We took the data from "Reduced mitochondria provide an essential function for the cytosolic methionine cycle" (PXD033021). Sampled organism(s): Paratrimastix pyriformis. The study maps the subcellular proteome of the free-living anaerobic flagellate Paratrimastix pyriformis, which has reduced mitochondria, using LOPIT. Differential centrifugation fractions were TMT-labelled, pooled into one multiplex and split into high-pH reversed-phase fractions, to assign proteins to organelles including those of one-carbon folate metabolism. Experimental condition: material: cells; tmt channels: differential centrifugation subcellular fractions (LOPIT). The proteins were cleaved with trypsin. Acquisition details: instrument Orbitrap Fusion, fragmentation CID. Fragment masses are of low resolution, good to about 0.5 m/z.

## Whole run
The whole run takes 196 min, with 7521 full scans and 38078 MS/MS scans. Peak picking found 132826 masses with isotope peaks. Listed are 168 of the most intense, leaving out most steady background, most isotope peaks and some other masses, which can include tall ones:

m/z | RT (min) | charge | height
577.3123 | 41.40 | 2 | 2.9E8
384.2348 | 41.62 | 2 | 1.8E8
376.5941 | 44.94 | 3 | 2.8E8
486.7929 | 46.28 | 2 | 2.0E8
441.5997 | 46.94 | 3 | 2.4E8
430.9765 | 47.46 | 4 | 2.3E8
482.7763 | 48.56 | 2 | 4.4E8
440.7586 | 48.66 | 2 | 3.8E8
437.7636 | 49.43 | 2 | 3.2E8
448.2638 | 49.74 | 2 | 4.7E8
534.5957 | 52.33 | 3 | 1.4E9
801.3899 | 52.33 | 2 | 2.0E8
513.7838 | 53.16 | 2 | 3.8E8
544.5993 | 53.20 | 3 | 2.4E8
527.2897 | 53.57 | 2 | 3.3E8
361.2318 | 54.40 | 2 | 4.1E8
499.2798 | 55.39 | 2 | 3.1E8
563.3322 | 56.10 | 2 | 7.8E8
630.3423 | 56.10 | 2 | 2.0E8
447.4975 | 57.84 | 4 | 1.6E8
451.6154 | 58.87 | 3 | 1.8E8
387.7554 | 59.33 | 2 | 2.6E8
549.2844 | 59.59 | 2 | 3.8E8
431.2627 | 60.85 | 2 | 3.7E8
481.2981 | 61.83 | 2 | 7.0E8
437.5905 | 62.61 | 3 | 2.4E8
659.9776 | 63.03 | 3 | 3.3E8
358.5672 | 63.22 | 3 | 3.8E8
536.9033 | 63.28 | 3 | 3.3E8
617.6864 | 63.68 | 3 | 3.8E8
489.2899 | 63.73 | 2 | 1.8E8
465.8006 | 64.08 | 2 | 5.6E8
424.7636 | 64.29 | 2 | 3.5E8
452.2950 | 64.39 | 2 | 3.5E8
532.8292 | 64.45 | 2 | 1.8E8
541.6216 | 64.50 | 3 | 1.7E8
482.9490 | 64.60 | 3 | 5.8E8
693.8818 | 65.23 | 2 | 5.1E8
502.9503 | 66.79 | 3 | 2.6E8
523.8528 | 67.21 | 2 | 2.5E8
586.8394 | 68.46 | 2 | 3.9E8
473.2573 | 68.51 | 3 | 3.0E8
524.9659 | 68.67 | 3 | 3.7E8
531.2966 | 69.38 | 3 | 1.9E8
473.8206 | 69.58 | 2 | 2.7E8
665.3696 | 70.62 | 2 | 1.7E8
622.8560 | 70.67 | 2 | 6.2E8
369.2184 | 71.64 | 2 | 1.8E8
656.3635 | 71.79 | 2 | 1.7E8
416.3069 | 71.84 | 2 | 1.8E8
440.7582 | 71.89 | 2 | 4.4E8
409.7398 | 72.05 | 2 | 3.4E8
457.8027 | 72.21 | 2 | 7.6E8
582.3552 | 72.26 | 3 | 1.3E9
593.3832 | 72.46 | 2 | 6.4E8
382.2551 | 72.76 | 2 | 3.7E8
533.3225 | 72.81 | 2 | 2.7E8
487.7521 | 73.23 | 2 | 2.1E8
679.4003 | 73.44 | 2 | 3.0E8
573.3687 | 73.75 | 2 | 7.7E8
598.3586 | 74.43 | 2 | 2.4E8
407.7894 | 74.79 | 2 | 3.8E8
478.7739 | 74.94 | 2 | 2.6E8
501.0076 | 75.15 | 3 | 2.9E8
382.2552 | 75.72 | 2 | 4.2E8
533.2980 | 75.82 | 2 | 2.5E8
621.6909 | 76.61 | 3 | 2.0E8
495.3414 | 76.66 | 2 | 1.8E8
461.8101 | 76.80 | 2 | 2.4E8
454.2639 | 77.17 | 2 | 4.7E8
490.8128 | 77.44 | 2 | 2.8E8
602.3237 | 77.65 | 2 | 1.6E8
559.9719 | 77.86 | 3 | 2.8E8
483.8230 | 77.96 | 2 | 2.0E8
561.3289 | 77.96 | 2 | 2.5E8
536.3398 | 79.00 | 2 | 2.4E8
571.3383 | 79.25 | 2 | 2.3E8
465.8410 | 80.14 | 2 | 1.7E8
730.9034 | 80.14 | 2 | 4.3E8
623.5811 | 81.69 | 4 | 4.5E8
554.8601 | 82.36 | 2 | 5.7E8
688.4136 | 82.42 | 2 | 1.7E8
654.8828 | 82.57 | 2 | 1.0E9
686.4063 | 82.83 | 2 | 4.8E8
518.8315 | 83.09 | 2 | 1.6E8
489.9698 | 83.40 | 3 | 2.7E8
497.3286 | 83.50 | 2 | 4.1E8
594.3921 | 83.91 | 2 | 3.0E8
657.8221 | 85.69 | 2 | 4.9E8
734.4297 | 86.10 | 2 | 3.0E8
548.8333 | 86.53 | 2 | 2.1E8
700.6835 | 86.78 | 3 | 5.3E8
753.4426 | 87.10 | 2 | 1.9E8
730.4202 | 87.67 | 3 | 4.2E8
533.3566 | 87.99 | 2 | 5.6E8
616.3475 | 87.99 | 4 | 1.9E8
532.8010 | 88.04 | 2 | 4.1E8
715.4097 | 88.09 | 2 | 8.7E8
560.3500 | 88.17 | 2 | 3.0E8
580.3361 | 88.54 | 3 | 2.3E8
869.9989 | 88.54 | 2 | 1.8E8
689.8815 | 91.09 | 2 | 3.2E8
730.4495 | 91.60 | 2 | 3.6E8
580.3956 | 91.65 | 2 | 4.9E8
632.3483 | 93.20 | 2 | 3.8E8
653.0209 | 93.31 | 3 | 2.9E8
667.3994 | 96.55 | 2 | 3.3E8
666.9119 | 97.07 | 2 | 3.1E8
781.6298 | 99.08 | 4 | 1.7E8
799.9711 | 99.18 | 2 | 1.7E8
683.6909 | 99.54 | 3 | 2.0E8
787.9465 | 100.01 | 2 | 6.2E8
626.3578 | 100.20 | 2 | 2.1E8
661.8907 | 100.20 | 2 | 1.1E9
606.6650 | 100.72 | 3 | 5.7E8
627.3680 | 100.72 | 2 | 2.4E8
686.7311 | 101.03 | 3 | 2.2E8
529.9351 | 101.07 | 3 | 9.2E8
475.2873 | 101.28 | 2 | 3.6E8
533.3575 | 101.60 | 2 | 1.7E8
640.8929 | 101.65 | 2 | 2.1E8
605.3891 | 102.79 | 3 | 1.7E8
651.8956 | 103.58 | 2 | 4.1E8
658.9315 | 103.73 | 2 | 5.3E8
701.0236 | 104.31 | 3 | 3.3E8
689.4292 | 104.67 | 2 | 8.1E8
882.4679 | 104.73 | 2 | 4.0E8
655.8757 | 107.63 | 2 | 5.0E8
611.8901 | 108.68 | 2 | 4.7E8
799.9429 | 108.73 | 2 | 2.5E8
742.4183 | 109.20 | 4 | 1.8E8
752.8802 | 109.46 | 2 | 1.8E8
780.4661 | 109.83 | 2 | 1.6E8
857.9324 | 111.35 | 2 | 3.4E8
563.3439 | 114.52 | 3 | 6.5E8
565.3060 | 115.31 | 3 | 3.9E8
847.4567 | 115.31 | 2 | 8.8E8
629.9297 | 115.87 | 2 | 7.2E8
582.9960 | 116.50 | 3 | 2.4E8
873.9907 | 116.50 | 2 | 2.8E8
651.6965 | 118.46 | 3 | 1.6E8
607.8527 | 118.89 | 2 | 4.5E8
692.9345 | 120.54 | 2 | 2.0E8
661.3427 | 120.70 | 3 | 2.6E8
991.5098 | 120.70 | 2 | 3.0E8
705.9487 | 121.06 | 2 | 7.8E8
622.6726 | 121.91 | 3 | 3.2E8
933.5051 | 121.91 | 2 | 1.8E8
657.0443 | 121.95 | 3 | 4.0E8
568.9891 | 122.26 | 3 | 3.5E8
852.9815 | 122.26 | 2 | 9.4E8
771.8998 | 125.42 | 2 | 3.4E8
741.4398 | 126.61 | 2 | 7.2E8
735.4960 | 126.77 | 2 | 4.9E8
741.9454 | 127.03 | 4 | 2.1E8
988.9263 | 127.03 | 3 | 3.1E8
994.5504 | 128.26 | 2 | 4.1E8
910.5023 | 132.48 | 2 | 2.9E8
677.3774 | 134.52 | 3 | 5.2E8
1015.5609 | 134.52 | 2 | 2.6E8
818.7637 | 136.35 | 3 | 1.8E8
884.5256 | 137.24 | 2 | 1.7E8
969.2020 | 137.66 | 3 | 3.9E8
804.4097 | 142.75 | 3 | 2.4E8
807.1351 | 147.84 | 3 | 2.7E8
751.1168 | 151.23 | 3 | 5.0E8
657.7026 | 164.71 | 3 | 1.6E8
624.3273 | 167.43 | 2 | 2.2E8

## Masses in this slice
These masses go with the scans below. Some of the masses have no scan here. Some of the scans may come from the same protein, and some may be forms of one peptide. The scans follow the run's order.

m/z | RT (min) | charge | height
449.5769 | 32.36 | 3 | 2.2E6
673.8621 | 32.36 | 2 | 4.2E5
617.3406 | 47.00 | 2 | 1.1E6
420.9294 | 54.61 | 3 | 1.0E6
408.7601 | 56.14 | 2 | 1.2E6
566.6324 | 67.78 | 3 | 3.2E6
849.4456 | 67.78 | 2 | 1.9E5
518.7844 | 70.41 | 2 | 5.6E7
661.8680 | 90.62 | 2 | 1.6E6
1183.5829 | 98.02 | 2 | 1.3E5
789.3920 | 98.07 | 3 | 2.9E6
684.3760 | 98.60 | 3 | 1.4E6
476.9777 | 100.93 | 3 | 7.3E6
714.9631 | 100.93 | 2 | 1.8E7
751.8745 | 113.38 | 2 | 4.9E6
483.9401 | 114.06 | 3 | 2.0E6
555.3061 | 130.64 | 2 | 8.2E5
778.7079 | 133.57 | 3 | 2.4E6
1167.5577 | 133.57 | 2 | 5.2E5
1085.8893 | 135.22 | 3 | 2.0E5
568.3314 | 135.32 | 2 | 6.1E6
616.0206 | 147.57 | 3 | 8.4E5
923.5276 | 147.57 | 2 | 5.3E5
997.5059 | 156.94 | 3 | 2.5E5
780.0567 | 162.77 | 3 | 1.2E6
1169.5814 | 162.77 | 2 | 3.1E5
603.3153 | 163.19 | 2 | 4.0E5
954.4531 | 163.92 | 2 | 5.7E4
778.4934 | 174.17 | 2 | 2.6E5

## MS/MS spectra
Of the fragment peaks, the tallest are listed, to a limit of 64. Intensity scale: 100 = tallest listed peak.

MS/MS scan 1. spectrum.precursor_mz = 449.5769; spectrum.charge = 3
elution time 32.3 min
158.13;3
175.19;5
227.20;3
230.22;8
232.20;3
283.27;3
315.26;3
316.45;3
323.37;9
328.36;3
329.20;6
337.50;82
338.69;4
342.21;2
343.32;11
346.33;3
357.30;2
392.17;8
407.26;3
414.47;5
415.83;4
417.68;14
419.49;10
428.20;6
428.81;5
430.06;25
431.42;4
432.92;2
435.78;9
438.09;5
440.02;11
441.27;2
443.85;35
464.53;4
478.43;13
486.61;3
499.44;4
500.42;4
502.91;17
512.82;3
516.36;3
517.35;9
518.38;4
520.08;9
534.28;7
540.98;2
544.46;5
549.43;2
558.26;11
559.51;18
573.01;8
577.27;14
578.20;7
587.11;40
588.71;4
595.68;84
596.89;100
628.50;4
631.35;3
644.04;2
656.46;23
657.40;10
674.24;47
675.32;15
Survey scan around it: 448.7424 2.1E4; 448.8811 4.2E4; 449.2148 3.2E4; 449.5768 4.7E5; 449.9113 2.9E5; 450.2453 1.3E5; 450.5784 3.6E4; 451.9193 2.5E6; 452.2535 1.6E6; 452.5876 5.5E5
Plausible peptides:
#1 (+229.16)-ISSRPGQC(+57.02)GR, probability 99%
Source protein: 40S ribosomal protein S8 (PAPYR_8712, A0ABQ8UH82)
Labelled peaks:
175.19,y1
232.20,y2
315.26,a1
337.50,b4^2 or y6^2
343.32,b1
392.17,y3
443.85,p-H2O^3
478.43,b7^2
502.91,y9^2
517.35,b3
518.38,b3 M+1
520.08,y4
558.26,b8^2
577.27,y5
578.20,y5 M+1
587.11,b9^2
656.46,b4-NH3
657.40,b4-NH3 M+1
674.24,y6
675.32,y6 M+1

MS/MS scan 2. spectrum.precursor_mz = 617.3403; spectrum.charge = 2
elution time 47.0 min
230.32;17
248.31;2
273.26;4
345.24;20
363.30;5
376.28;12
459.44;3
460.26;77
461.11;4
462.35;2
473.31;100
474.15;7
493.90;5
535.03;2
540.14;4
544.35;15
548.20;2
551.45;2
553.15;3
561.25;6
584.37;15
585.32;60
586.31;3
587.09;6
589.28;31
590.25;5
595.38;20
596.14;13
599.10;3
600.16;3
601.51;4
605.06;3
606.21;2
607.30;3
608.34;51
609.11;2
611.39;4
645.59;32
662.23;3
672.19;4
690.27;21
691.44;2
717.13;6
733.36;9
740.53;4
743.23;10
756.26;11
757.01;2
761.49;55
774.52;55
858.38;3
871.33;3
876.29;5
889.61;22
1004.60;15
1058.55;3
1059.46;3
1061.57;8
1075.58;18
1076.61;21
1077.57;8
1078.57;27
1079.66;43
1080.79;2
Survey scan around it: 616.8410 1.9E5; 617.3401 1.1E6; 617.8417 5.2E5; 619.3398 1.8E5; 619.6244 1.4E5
Plausible peptides:
#1 (+229.16)-DDETAPK(+229.16), probability 99%
Source protein: 40S ribosomal protein S8 (PAPYR_8712, A0ABQ8UH82)
Labelled peaks:
345.24,b1
376.28,y1
460.26,b2
461.11,b2 M+1
473.31,y2
474.15,y2 M+1
544.35,y3
561.25,a3
589.28,b3
590.25,b3 M+1
608.34,p-H2O^2
645.59,y4
690.27,b4
691.44,b4 M+1
733.36,a5
761.49,b5
774.52,y5
858.38,b6
889.61,y6

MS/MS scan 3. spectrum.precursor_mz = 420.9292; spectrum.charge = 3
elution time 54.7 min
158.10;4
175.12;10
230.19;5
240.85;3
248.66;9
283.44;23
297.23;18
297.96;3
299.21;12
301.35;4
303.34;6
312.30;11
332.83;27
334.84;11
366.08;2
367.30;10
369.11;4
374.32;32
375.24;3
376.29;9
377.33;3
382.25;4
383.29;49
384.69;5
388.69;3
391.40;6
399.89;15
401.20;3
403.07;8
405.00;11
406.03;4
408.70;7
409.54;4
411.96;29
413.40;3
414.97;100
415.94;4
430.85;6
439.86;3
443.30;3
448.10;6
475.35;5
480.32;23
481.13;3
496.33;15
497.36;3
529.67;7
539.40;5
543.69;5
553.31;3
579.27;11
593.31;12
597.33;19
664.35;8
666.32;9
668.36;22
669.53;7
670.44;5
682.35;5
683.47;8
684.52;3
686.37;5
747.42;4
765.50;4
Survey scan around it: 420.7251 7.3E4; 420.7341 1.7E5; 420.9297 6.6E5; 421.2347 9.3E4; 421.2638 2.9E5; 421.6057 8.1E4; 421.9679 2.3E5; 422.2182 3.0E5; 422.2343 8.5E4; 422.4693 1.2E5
Plausible peptides:
#1 (+229.16)-HLLATIAHR, probability 99%
Source protein: 40S ribosomal protein S8 (PAPYR_8712, A0ABQ8UH82)
Labelled peaks:
175.12,y1
248.66,y4^2
297.23,b3^2
299.21,y5^2 or y8^3
312.30,y2
332.83,b4^2
334.84,y6^2
367.30,b1
374.32,b5-H2O^2
383.29,y3 or b5^2
391.40,y7^2
414.97,p-H2O^3
475.35,b7^2
480.32,b2
481.13,b2 M+1
496.33,y4
497.36,y4 M+1
593.31,b3
597.33,y5
664.35,b4
668.36,y6
669.53,y6 M+1
765.50,b5

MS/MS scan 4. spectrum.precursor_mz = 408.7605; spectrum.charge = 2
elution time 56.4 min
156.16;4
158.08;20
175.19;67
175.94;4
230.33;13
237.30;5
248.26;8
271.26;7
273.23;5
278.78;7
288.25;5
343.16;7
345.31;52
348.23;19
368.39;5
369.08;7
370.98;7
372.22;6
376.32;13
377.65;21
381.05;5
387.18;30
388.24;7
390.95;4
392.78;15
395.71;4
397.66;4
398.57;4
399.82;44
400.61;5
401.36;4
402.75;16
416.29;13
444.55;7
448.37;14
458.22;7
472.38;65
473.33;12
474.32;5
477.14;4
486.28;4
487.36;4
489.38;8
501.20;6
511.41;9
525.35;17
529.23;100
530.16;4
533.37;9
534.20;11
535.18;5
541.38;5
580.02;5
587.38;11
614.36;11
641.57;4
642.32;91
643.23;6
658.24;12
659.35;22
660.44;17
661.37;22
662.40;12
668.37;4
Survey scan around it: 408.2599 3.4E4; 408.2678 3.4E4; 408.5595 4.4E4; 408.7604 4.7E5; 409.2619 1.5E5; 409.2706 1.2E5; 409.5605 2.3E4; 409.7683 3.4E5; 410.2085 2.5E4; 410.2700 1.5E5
Plausible peptides: unknown

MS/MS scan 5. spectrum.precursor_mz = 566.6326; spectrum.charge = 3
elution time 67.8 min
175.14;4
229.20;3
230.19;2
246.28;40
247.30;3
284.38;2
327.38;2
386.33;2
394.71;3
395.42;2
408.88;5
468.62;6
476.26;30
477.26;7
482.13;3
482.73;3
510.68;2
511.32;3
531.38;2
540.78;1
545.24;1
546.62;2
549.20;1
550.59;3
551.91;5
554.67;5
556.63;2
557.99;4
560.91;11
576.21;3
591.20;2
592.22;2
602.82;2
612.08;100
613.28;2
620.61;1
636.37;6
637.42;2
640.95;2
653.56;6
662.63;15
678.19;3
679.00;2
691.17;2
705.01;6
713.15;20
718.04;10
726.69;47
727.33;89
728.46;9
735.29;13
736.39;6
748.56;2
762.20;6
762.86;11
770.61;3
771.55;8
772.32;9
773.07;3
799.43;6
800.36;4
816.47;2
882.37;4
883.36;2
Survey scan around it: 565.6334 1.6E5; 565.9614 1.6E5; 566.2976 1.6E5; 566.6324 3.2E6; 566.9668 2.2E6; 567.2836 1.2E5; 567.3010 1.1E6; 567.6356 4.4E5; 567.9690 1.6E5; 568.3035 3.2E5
Plausible peptides:
#1 (+229.16)-RPLGYFGSDTEAR, probability 99%
Source protein: Uncharacterized protein (PAPYR_13426, A0ABQ8U4E4)
Labelled peaks:
175.14,y1
229.20,y2-NH3
246.28,y2
386.33,b1
476.26,y4
477.26,y4 M+1
551.91,y10^2
560.91,p-H2O^3
591.20,y5
612.08,b9^2
662.63,b10^2
718.04,b11-H2O^2
727.33,b11^2
735.29,y7
736.39,y7 M+1
762.86,b12^2
882.37,y8
883.36,y8 M+1

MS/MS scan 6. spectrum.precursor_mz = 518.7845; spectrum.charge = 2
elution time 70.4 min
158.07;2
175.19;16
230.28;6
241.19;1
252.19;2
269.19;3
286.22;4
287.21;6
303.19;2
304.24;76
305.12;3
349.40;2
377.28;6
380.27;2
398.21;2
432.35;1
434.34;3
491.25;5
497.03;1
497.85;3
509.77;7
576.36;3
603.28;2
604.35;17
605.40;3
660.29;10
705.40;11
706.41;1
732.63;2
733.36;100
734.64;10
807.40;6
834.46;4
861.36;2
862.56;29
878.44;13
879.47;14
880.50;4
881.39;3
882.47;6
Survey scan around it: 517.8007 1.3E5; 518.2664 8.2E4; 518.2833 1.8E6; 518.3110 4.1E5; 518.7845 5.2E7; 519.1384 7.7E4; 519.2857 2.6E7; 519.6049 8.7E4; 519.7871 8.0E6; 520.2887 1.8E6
Plausible peptides:
#1 (+229.16)-FGGLEER, probability 99%
Source protein: Dihydroxy-2-naphthoate octaprenyltransferase (PAPYR_416, A0ABQ8V251)
Labelled peaks:
158.07,y1-NH3
175.19,y1
286.22,y2-H2O
287.21,y2-NH3
304.24,y2
349.40,a1
377.28,b1
434.34,b2
491.25,b3
509.77,p-H2O^2
576.36,a4
603.28,y5
604.35,b4
605.40,b4 M+1
660.29,y6
705.40,a5
733.36,b5
834.46,a6
862.56,b6

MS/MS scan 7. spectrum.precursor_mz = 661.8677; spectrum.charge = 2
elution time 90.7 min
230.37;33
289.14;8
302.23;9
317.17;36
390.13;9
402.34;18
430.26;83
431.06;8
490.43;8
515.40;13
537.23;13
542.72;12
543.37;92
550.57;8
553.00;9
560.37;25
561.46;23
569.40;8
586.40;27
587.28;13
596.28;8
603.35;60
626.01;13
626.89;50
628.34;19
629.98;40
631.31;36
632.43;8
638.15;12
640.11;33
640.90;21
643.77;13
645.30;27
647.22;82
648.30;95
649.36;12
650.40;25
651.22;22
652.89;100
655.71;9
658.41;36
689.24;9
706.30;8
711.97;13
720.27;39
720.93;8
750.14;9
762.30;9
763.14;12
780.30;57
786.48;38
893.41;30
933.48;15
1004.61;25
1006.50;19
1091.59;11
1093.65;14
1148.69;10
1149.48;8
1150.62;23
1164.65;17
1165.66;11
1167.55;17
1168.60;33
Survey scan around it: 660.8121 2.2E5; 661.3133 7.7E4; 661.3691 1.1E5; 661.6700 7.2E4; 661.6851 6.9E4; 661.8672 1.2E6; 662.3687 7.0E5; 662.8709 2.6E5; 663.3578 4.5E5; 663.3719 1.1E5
Plausible peptides:
#1 (+229.16)-SLLDQFASGR, probability 99%
Source protein: 40S ribosomal protein S8 (PAPYR_8712, A0ABQ8UH82)
Labelled peaks:
289.14,a1
317.17,b1
390.13,y4
402.34,a2
430.26,b2
431.06,b2 M+1
515.40,a3
537.23,y5
543.37,b3
648.30,y6-NH3
649.36,y6-NH3 M+1
652.89,p-H2O^2
658.41,b4
762.30,y7-H2O
780.30,y7
786.48,b5
893.41,y8
933.48,b6
1004.61,b7
1006.50,y9
1091.59,b8
1148.69,b9

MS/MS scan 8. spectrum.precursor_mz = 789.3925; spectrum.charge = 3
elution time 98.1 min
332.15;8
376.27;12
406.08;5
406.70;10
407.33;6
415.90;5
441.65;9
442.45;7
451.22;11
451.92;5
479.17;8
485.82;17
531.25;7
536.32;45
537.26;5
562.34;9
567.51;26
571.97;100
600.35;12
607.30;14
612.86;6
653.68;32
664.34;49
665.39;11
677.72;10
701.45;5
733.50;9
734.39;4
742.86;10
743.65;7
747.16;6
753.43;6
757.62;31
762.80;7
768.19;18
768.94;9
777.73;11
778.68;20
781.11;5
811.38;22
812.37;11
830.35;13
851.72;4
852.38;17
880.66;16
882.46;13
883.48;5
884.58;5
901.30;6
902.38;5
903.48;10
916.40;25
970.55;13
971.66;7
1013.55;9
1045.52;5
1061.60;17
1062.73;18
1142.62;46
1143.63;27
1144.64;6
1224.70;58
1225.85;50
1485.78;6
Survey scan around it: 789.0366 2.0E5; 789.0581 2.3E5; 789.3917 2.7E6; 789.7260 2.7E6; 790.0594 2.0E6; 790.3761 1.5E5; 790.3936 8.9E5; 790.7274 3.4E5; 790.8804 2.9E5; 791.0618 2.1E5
Plausible peptides:
#1 (+229.16)-TGIVTEAC(+57.02)YPYAM(+15.99)GAC(+57.02)K(+229.16), probability 99%
Source protein: Cathepsin B (PAPYR_4851, A0ABQ8UJB0)
Labelled peaks:
376.27,y1
406.70,y5^2 or b6-H2O^2
441.65,y6^2
451.22,b7^2
531.25,b8^2
536.32,y2
537.26,y2 M+1
571.97,y8^2
600.35,b4
607.30,y3
612.86,b9^2
653.68,y9^2
664.34,y4
665.39,y4 M+1
701.45,b5
733.50,y10^2
742.86,b11^2
768.94,y11^2
778.68,b12^2
811.38,y5
812.37,y5 M+1
830.35,b6
852.38,b13^2
880.66,b14^2
882.46,y6
916.40,b15^2
1045.52,y7
1061.60,b8
1142.62,y8
1143.63,y8 M+1
1224.70,b9
1225.85,b9 M+1

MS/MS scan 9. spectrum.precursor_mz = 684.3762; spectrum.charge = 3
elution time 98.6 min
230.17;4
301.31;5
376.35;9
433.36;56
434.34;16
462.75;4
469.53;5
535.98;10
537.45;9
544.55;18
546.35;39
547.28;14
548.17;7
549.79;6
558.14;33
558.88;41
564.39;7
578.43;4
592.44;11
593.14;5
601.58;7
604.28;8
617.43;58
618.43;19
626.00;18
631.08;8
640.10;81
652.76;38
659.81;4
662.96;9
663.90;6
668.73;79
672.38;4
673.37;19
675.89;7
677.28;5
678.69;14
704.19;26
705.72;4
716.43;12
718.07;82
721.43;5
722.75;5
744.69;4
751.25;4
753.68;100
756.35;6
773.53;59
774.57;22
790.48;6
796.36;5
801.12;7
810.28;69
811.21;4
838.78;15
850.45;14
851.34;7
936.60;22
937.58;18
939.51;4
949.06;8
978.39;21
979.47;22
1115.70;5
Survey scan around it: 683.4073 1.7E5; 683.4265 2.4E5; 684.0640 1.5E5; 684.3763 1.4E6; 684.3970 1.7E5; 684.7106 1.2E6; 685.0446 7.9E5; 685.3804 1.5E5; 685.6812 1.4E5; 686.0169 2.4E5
Plausible peptides:
#1 (+229.16)-AAWYEQHYGVALGK(+229.16), probability 99%
Source protein: 40S ribosomal protein S8 (PAPYR_8712, A0ABQ8UH82)
Labelled peaks:
301.31,b1
376.35,y1
433.36,y2
434.34,y2 M+1
537.45,y8^2
546.35,y3
547.28,y3 M+1
558.14,b7^2 or b3
601.58,y9^2
617.43,y4
618.43,y4 M+1
631.08,b8-H2O^2
640.10,b8^2
668.73,b9^2
678.69,p-H2O^3
716.43,y5
718.07,b10^2
721.43,b4
753.68,b11^2
773.53,y6
774.57,y6 M+1
810.28,b12^2
838.78,b13^2
850.45,b5
851.34,b5 M+1
936.60,y7
978.39,b6
1115.70,b7

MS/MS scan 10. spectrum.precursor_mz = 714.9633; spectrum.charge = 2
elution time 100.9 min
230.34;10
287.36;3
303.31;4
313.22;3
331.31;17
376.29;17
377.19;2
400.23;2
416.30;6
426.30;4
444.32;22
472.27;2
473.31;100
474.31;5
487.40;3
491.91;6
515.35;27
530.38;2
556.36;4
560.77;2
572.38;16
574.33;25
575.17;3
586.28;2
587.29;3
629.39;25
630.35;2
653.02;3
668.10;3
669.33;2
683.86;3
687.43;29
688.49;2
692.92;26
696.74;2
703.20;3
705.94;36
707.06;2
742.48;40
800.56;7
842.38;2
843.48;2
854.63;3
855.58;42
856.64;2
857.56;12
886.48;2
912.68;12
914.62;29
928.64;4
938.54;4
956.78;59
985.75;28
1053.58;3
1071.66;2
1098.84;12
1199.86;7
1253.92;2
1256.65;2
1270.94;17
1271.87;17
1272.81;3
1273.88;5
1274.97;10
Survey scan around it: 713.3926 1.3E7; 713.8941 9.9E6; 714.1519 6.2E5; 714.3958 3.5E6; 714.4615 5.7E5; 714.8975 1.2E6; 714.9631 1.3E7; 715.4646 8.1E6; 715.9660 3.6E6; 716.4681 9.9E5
Plausible peptides:
#1 (+229.16)-TIAGGILTPK(+229.16), probability 99%
Source protein: Dihydroxy-2-naphthoate octaprenyltransferase (PAPYR_416, A0ABQ8V251)
Labelled peaks:
303.31,a1
331.31,b1
376.29,y1
377.19,y1 M+1
416.30,a2
426.30,b2-H2O
444.32,b2
473.31,y2
474.31,y2 M+1
487.40,a3
515.35,b3
556.36,y3-H2O
572.38,b4
574.33,y3
575.17,y3 M+1
629.39,b5
630.35,b5 M+1
687.43,y4
688.49,y4 M+1
705.94,p-H2O^2
742.48,b6
800.56,y5
855.58,b7
856.64,b7 M+1
857.56,y6
914.62,y7
928.64,a8
938.54,b8-H2O
956.78,b8
985.75,y8
1053.58,b9
1098.84,y9

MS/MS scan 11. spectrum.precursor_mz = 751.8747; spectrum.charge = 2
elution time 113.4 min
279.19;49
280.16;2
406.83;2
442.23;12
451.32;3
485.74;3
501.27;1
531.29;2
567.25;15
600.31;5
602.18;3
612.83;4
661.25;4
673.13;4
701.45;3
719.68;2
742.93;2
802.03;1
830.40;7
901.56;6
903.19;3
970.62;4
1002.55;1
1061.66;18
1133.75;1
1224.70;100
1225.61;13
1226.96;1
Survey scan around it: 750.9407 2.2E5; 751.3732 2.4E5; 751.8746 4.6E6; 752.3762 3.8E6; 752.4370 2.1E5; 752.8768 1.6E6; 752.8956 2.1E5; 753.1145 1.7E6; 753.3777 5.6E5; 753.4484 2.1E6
Relative to scan 8, the neutral mass is about 863.42 Da lighter. The peaks in common include scan 8's b4, b5, b6, b8 and b9. Moved by the same mass: that scan's y8 to 279.19 (y2 here).
Plausible peptides:
#1 (+229.16)-TGIVTEAC(+57.02)YPY, probability 99%
Source protein: Cathepsin B (PAPYR_4851, A0ABQ8UJB0)
Labelled peaks:
279.19,y2
442.23,y3
501.27,b3
600.31,b4
602.18,y4
673.13,y5
701.45,b5
830.40,b6
901.56,b7
903.19,y7
1061.66,b8
1224.70,b9
1225.61,b9 M+1

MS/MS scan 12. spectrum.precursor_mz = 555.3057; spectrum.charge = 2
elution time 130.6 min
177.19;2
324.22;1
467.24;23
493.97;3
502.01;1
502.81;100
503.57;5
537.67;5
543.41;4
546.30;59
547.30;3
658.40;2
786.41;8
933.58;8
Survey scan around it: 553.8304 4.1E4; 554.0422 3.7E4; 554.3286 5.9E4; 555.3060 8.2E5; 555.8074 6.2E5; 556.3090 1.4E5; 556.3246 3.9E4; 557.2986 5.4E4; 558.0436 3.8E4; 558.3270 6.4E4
Against scan 7, the neutral mass is about 213.12 Da lighter. Recurring here: scan 7's b3, b4, b5 and b6. Moved by the same mass: that scan's y4 to 177.19 (y2 here), y5 to 324.22 (y3 here).
Plausible peptides:
#1 (+229.16)-SLLDQFAS, probability 95%
Source protein: 40S ribosomal protein S8 (PAPYR_8712, A0ABQ8UH82)
Labelled peaks:
177.19,y2
324.22,y3
543.41,b3
546.30,p-H2O^2
658.40,b4
786.41,b5
933.58,b6

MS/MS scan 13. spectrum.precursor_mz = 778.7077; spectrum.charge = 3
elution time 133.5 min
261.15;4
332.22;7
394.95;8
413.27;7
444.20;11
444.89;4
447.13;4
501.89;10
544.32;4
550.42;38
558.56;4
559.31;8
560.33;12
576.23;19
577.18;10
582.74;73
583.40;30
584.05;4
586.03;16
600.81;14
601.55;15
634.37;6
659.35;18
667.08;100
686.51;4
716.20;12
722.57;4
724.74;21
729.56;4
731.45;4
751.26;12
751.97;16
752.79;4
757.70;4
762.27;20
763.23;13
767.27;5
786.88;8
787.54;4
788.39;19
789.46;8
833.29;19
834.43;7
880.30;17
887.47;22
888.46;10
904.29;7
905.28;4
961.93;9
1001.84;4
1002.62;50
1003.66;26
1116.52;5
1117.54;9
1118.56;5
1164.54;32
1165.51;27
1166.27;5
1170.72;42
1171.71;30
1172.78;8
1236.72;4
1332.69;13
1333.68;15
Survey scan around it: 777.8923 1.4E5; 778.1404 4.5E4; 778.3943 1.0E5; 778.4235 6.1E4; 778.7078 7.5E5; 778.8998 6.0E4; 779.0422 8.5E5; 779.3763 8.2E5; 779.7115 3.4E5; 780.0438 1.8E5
Plausible peptides:
#1 (+229.16)-GC(+57.02)IVEVDPAPYAAWYEQH, probability 99%
Source protein: 40S ribosomal protein S8 (PAPYR_8712, A0ABQ8UH82)
Labelled peaks:
413.27,y3
447.13,b2
501.89,b7^2
550.42,b8^2
560.33,b3
576.23,y4
577.18,y4 M+1
582.74,y9^2
586.03,b9^2
634.37,b10^2
659.35,b4
667.08,y11^2
716.20,b11^2
724.74,y12^2
751.26,b12^2
762.27,y5
763.23,y5 M+1
786.88,b13^2
788.39,b5
789.46,b5 M+1
833.29,y6
834.43,y6 M+1
880.30,b14^2
887.47,b6
888.46,b6 M+1
904.29,y7
905.28,y7 M+1
961.93,b15^2
1002.62,b7
1003.66,b7 M+1
1164.54,y9
1165.51,y9 M+1
1170.72,b9
1171.71,b9 M+1
1332.69,y11

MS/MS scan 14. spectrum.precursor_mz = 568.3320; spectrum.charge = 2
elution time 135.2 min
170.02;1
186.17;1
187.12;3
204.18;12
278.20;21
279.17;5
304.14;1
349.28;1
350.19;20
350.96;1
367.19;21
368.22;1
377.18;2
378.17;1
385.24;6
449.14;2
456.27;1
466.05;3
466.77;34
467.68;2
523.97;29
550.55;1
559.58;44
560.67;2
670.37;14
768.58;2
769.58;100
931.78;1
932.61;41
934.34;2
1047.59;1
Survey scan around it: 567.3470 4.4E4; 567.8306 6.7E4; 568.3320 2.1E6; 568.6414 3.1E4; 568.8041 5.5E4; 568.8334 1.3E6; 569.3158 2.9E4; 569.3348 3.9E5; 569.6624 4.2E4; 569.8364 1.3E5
Plausible peptides:
#1 (+229.16)-IIDVVYNA, probability 99%
Source protein: 40S ribosomal protein S8 (PAPYR_8712, A0ABQ8UH82)
Labelled peaks:
187.12,y2-NH3
204.18,y2
350.19,y3-NH3
367.19,y3
368.22,y3 M+1
466.05,y4
559.58,p-H2O^2
670.37,b4
769.58,b5
932.61,b6

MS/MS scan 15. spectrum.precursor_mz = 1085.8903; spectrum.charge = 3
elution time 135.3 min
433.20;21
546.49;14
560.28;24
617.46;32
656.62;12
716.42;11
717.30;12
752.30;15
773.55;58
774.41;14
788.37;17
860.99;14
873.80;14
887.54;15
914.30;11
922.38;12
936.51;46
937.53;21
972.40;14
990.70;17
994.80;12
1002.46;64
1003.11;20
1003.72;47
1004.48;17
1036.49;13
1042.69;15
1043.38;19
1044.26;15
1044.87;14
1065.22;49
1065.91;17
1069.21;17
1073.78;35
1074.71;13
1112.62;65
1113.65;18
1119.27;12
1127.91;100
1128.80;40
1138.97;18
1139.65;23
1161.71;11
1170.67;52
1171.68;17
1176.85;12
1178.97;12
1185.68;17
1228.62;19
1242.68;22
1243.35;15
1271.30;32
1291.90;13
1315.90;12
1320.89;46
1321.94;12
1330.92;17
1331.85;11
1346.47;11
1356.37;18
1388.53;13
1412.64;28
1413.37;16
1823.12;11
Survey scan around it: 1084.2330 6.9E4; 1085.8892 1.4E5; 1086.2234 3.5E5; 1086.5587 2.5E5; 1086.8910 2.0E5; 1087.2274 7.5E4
Compared with scan 13, this peptide measures about 921.55 Da heavier. The peaks in common include scan 13's b3, b5, b6, b7 and b9. Moved by the same mass, divided by the ion's charge: that scan's y9^2 to 1043.38 (y16^2 here), y11^2 to 1127.91 (y18^2 here).
Plausible peptides:
#1 (+229.16)-GC(+57.02)IVEVDPAPYAAW(+3.99)YEQHYGVALGK(+229.16), probability 80%
#2 other, probability 20%
Source protein: 40S ribosomal protein S8 (PAPYR_8712, A0ABQ8UH82), if the peptide is right
Labelled peaks:
433.20,y2
546.49,y3
560.28,b3
617.46,y4
716.42,y5
752.30,y18^3
773.55,y6
774.41,y6 M+1
788.37,b5
887.54,b6
936.51,y7
937.53,y7 M+1
990.70,y24^3
1002.46,b7
1043.38,y16^2
1073.78,y8
1074.71,y8 M+1
1127.91,y18^2
1170.67,b9
1171.68,b9 M+1
1330.92,y10
1331.85,y10 M+1
1412.64,b11-H2O or b23^2

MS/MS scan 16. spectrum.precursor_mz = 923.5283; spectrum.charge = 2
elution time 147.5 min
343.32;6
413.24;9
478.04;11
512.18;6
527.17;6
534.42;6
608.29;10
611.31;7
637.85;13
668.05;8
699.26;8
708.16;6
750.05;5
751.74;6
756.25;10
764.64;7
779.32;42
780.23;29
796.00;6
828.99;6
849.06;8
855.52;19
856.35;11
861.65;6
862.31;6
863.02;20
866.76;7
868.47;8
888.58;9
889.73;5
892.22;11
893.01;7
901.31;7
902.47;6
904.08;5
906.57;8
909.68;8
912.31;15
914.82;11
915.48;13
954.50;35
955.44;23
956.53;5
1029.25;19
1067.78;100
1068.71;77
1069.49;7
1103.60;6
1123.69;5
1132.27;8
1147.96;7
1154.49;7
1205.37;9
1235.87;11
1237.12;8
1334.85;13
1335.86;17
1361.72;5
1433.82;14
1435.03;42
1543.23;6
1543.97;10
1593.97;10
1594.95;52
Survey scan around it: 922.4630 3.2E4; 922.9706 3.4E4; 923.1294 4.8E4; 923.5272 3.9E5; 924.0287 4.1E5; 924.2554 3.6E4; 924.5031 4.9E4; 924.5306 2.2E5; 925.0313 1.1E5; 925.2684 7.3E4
Plausible peptides:
#1 (+229.16)-LNLEGVVIPAVVC(+57.02)PH, probability 99%
Source protein: Lysophosphatidylcholine acyltransferase 2 (PAPYR_711, A0ABQ8UU98)
Labelled peaks:
343.32,b1
413.24,y3
512.18,y4
611.31,y5
699.26,b4
756.25,b5
779.32,y7
855.52,b6
856.35,b6 M+1
892.22,y8
914.82,p-H2O^2
915.48,p-NH3^2
954.50,b7
955.44,b7 M+1
1067.78,b8
1068.71,b8 M+1
1235.87,b10
1334.85,b11
1433.82,b12
1593.97,b13

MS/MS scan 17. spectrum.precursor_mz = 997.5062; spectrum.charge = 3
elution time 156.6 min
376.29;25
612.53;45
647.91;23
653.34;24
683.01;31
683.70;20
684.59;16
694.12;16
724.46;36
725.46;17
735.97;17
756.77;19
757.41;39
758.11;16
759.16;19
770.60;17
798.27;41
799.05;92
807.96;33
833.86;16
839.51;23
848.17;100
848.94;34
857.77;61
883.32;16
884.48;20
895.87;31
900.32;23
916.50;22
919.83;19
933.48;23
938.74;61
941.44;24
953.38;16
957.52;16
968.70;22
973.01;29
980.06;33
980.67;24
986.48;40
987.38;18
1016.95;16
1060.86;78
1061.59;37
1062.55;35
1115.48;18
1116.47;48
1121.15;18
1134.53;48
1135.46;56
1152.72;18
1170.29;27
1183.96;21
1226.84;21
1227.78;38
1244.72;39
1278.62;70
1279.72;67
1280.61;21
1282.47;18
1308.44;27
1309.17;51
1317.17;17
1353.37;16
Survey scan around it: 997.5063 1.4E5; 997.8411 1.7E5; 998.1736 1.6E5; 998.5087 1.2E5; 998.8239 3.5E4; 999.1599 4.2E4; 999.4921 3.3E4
Plausible peptides:
#1 (+229.16)-EIMTHGPVEAAFTVYEDFANYK(+229.16), probability 99%
Source protein: Cathepsin B (PAPYR_4851, A0ABQ8UJB0)
Labelled peaks:
376.29,y1
612.53,b9^2
647.91,b10^2
653.34,y3
683.70,b11^2
724.46,y4
725.46,y4 M+1
756.77,b12^2
884.48,y13^2
938.74,b15^2
986.48,y6
987.38,y6 M+1
1060.86,b17^2
1115.48,y7
1134.53,b18^2
1226.84,b20^2
1278.62,y8
1279.72,y8 M+1

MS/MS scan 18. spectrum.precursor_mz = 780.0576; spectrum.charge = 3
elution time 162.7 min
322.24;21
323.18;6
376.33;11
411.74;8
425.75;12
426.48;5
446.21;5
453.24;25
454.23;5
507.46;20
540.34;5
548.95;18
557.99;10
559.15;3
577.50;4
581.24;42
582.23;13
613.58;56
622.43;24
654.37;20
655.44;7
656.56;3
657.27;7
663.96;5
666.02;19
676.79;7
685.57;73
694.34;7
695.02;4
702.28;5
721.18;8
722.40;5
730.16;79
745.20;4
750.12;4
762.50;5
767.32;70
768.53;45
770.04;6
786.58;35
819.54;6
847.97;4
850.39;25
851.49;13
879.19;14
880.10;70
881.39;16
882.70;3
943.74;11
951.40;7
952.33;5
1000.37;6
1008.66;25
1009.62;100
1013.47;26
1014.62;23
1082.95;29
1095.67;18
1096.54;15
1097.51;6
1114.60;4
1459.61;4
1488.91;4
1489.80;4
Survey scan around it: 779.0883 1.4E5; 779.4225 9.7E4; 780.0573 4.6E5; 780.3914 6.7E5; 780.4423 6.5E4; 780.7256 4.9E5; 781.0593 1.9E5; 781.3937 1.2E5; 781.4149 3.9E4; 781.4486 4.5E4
Plausible peptides:
#1 (+229.16)-YFNPVYTESGALWQMFR, probability 99%
Source protein: Lysophosphatidylcholine acyltransferase 2 (PAPYR_711, A0ABQ8UU98)
Labelled peaks:
322.24,y2
376.33,b4^2
425.75,b5^2
453.24,y3
454.23,y3 M+1
507.46,b6^2
540.34,b2
557.99,b7^2
581.24,y4
582.23,y4 M+1
622.43,b8^2
654.37,b3
655.44,b3 M+1
666.02,b9^2
685.57,b10-H2O^2
694.34,b10^2
730.16,b11^2
767.32,y5
786.58,b12^2
850.39,b5
851.49,b5 M+1
879.19,b13^2
943.74,b14^2
951.40,y7
952.33,y7 M+1
1013.47,b6
1082.95,b16^2
1095.67,y9
1114.60,b7

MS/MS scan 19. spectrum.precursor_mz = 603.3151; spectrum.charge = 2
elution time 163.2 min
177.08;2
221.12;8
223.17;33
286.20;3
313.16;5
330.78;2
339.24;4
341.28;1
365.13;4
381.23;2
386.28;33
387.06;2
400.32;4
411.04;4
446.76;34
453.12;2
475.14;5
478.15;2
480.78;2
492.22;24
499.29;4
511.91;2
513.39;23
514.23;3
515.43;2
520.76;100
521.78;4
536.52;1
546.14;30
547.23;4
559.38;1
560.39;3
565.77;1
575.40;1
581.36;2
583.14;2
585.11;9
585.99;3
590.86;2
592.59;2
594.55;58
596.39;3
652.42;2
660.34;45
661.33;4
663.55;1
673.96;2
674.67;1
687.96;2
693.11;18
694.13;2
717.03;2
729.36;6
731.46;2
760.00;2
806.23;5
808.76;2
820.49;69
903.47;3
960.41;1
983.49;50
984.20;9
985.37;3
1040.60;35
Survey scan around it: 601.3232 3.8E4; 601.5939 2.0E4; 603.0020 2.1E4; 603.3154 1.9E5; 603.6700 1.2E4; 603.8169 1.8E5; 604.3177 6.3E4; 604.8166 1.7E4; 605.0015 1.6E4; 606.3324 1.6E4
Plausible peptides:
#1 (+229.16)-GILFC(+57.02)YGF, probability 99%
Source protein: Lysophosphatidylcholine acyltransferase 2 (PAPYR_711, A0ABQ8UU98)
Labelled peaks:
223.17,y2
386.28,y3
400.32,b2
513.39,b3
514.23,b3 M+1
546.14,y4
547.23,y4 M+1
594.55,p-H2O^2
660.34,b4
661.33,b4 M+1
693.11,y5
694.13,y5 M+1
806.23,y6
820.49,b5
983.49,b6
1040.60,b7

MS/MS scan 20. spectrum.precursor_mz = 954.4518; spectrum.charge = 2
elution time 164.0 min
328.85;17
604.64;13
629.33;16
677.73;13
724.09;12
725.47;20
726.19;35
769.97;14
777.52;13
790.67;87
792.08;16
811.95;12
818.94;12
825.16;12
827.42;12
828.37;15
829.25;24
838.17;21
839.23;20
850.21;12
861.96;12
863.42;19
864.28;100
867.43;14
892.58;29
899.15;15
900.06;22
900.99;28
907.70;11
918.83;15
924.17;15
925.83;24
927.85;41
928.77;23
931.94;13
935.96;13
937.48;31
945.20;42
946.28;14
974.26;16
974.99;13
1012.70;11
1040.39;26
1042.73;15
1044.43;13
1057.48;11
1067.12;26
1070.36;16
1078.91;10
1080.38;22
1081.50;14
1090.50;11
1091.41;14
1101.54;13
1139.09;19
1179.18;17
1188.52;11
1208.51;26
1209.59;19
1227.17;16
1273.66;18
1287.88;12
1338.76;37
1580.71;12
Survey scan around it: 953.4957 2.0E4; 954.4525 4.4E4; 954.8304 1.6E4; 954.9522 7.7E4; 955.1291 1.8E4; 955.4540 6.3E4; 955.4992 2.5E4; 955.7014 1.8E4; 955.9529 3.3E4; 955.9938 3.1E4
Plausible peptides:
#1 (+229.16)-C(+57.02)DGYILEGAELEFY, probability 60%
#2 other, probability 40%
Source protein: 40S ribosomal protein S8 (PAPYR_8712, A0ABQ8UH82), if the peptide is right
Labelled peaks:
328.85,y2
725.47,b4
828.37,y7
838.17,b5
945.20,p-H2O^2
1070.36,y9
1080.38,b7
1081.50,b7 M+1
1208.51,b9
1209.59,b9 M+1

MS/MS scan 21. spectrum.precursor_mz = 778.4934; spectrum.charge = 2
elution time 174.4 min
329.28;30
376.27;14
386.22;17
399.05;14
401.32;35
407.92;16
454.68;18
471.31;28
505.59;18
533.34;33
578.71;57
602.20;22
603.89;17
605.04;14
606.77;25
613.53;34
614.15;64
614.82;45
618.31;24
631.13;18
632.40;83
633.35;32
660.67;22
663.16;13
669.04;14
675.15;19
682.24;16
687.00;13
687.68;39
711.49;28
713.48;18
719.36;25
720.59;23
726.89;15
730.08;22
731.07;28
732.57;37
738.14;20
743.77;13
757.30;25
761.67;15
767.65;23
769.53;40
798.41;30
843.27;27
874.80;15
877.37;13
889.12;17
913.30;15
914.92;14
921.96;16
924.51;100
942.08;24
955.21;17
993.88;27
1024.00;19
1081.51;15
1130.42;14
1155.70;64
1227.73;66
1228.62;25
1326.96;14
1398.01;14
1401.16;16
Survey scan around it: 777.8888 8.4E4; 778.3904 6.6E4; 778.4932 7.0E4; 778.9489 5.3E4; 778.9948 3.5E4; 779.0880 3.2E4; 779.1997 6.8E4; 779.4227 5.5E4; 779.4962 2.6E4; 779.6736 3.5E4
Plausible peptides:
#1 (+229.16)-VGFVPLVVDLLR, probability 65%
#2 other, probability 35%
Source protein: Uncharacterized protein (PAPYR_10341, A0ABQ8UB35), if the peptide is right
Labelled peaks:
329.28,b1
386.22,b2
401.32,y3
533.34,b3
614.82,y11^2
632.40,b4
633.35,b4 M+1
711.49,b5-H2O
769.53,p-H2O^2
924.51,y8
1155.70,b9
1227.73,y11
1228.62,y11 M+1

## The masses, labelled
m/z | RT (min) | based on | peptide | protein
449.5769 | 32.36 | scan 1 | (+229.16)-ISSRPGQC(+57.02)GR | 40S ribosomal protein S8 (A0ABQ8UH82)
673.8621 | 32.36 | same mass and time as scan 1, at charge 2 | (+229.16)-ISSRPGQC(+57.02)GR | 40S ribosomal protein S8 (A0ABQ8UH82)
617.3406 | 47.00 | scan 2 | (+229.16)-DDETAPK(+229.16) | 40S ribosomal protein S8 (A0ABQ8UH82)
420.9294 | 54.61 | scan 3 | (+229.16)-HLLATIAHR | 40S ribosomal protein S8 (A0ABQ8UH82)
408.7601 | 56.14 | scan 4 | unlabelled | -
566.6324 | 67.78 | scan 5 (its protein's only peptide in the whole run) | (+229.16)-RPLGYFGSDTEAR | Uncharacterized protein (A0ABQ8U4E4) (rests on one peptide)
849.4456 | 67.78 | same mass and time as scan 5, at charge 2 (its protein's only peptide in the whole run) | (+229.16)-RPLGYFGSDTEAR | Uncharacterized protein (A0ABQ8U4E4) (rests on one peptide)
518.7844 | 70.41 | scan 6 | (+229.16)-FGGLEER | Dihydroxy-2-naphthoate octaprenyltransferase (A0ABQ8V251)
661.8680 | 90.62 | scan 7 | (+229.16)-SLLDQFASGR | 40S ribosomal protein S8 (A0ABQ8UH82)
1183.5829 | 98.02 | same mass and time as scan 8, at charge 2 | (+229.16)-TGIVTEAC(+57.02)YPYAM(+15.99)GAC(+57.02)K(+229.16) | Cathepsin B (A0ABQ8UJB0)
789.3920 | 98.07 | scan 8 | (+229.16)-TGIVTEAC(+57.02)YPYAM(+15.99)GAC(+57.02)K(+229.16) | Cathepsin B (A0ABQ8UJB0)
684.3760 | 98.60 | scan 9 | (+229.16)-AAWYEQHYGVALGK(+229.16) | 40S ribosomal protein S8 (A0ABQ8UH82)
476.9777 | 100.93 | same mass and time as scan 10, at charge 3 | (+229.16)-TIAGGILTPK(+229.16) | Dihydroxy-2-naphthoate octaprenyltransferase (A0ABQ8V251)
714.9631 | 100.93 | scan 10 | (+229.16)-TIAGGILTPK(+229.16) | Dihydroxy-2-naphthoate octaprenyltransferase (A0ABQ8V251)
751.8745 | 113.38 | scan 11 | (+229.16)-TGIVTEAC(+57.02)YPY | Cathepsin B (A0ABQ8UJB0)
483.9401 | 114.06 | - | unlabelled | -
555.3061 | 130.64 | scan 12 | (+229.16)-SLLDQFAS | 40S ribosomal protein S8 (A0ABQ8UH82)
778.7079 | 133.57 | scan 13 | (+229.16)-GC(+57.02)IVEVDPAPYAAWYEQH | 40S ribosomal protein S8 (A0ABQ8UH82)
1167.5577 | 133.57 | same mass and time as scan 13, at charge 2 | (+229.16)-GC(+57.02)IVEVDPAPYAAWYEQH | 40S ribosomal protein S8 (A0ABQ8UH82)
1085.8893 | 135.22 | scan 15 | (+229.16)-GC(+57.02)IVEVDPAPYAAW(+3.99)YEQHYGVALGK(+229.16) (uncertain) | 40S ribosomal protein S8 (A0ABQ8UH82), if the peptide is right
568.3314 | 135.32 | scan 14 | (+229.16)-IIDVVYNA | 40S ribosomal protein S8 (A0ABQ8UH82)
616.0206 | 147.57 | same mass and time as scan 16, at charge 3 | (+229.16)-LNLEGVVIPAVVC(+57.02)PH | Lysophosphatidylcholine acyltransferase 2 (A0ABQ8UU98)
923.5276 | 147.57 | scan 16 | (+229.16)-LNLEGVVIPAVVC(+57.02)PH | Lysophosphatidylcholine acyltransferase 2 (A0ABQ8UU98)
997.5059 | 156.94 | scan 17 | (+229.16)-EIMTHGPVEAAFTVYEDFANYK(+229.16) | Cathepsin B (A0ABQ8UJB0)
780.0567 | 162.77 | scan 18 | (+229.16)-YFNPVYTESGALWQMFR | Lysophosphatidylcholine acyltransferase 2 (A0ABQ8UU98)
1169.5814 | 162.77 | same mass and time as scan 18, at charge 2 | (+229.16)-YFNPVYTESGALWQMFR | Lysophosphatidylcholine acyltransferase 2 (A0ABQ8UU98)
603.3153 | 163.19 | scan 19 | (+229.16)-GILFC(+57.02)YGF | Lysophosphatidylcholine acyltransferase 2 (A0ABQ8UU98)
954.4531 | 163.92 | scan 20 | (+229.16)-C(+57.02)DGYILEGAELEFY (uncertain) | 40S ribosomal protein S8 (A0ABQ8UH82), if the peptide is right
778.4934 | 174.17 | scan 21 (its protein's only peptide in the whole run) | (+229.16)-VGFVPLVVDLLR (uncertain) | Uncharacterized protein (A0ABQ8UB35), if the peptide is right (rests on one peptide)

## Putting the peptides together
- Scans 1, 2, 3, 7, 9, 12, 13 and 14: 8 peptides of 40S ribosomal protein S8 (PAPYR_8712, A0ABQ8UH82). These scans cover residues 78-85, 99-123, 127-133, 148-156, 165-174 and 179-188 of its 214 residues. Scans 15 and 20 may belong here too.
- Scans 6 and 10: 2 peptides of Dihydroxy-2-naphthoate octaprenyltransferase (PAPYR_416, A0ABQ8V251). These scans cover residues 81-90 and 277-283 of its 308 residues.
- Scans 8, 11 and 17: 3 peptides of Cathepsin B (PAPYR_4851, A0ABQ8UJB0). These scans cover residues 157-173 and 218-239 of its 308 residues.
- Scans 16, 18 and 19: 3 peptides of Lysophosphatidylcholine acyltransferase 2 (PAPYR_711, A0ABQ8UU98). These scans cover residues 98-105, 123-137 and 244-260 of its 350 residues.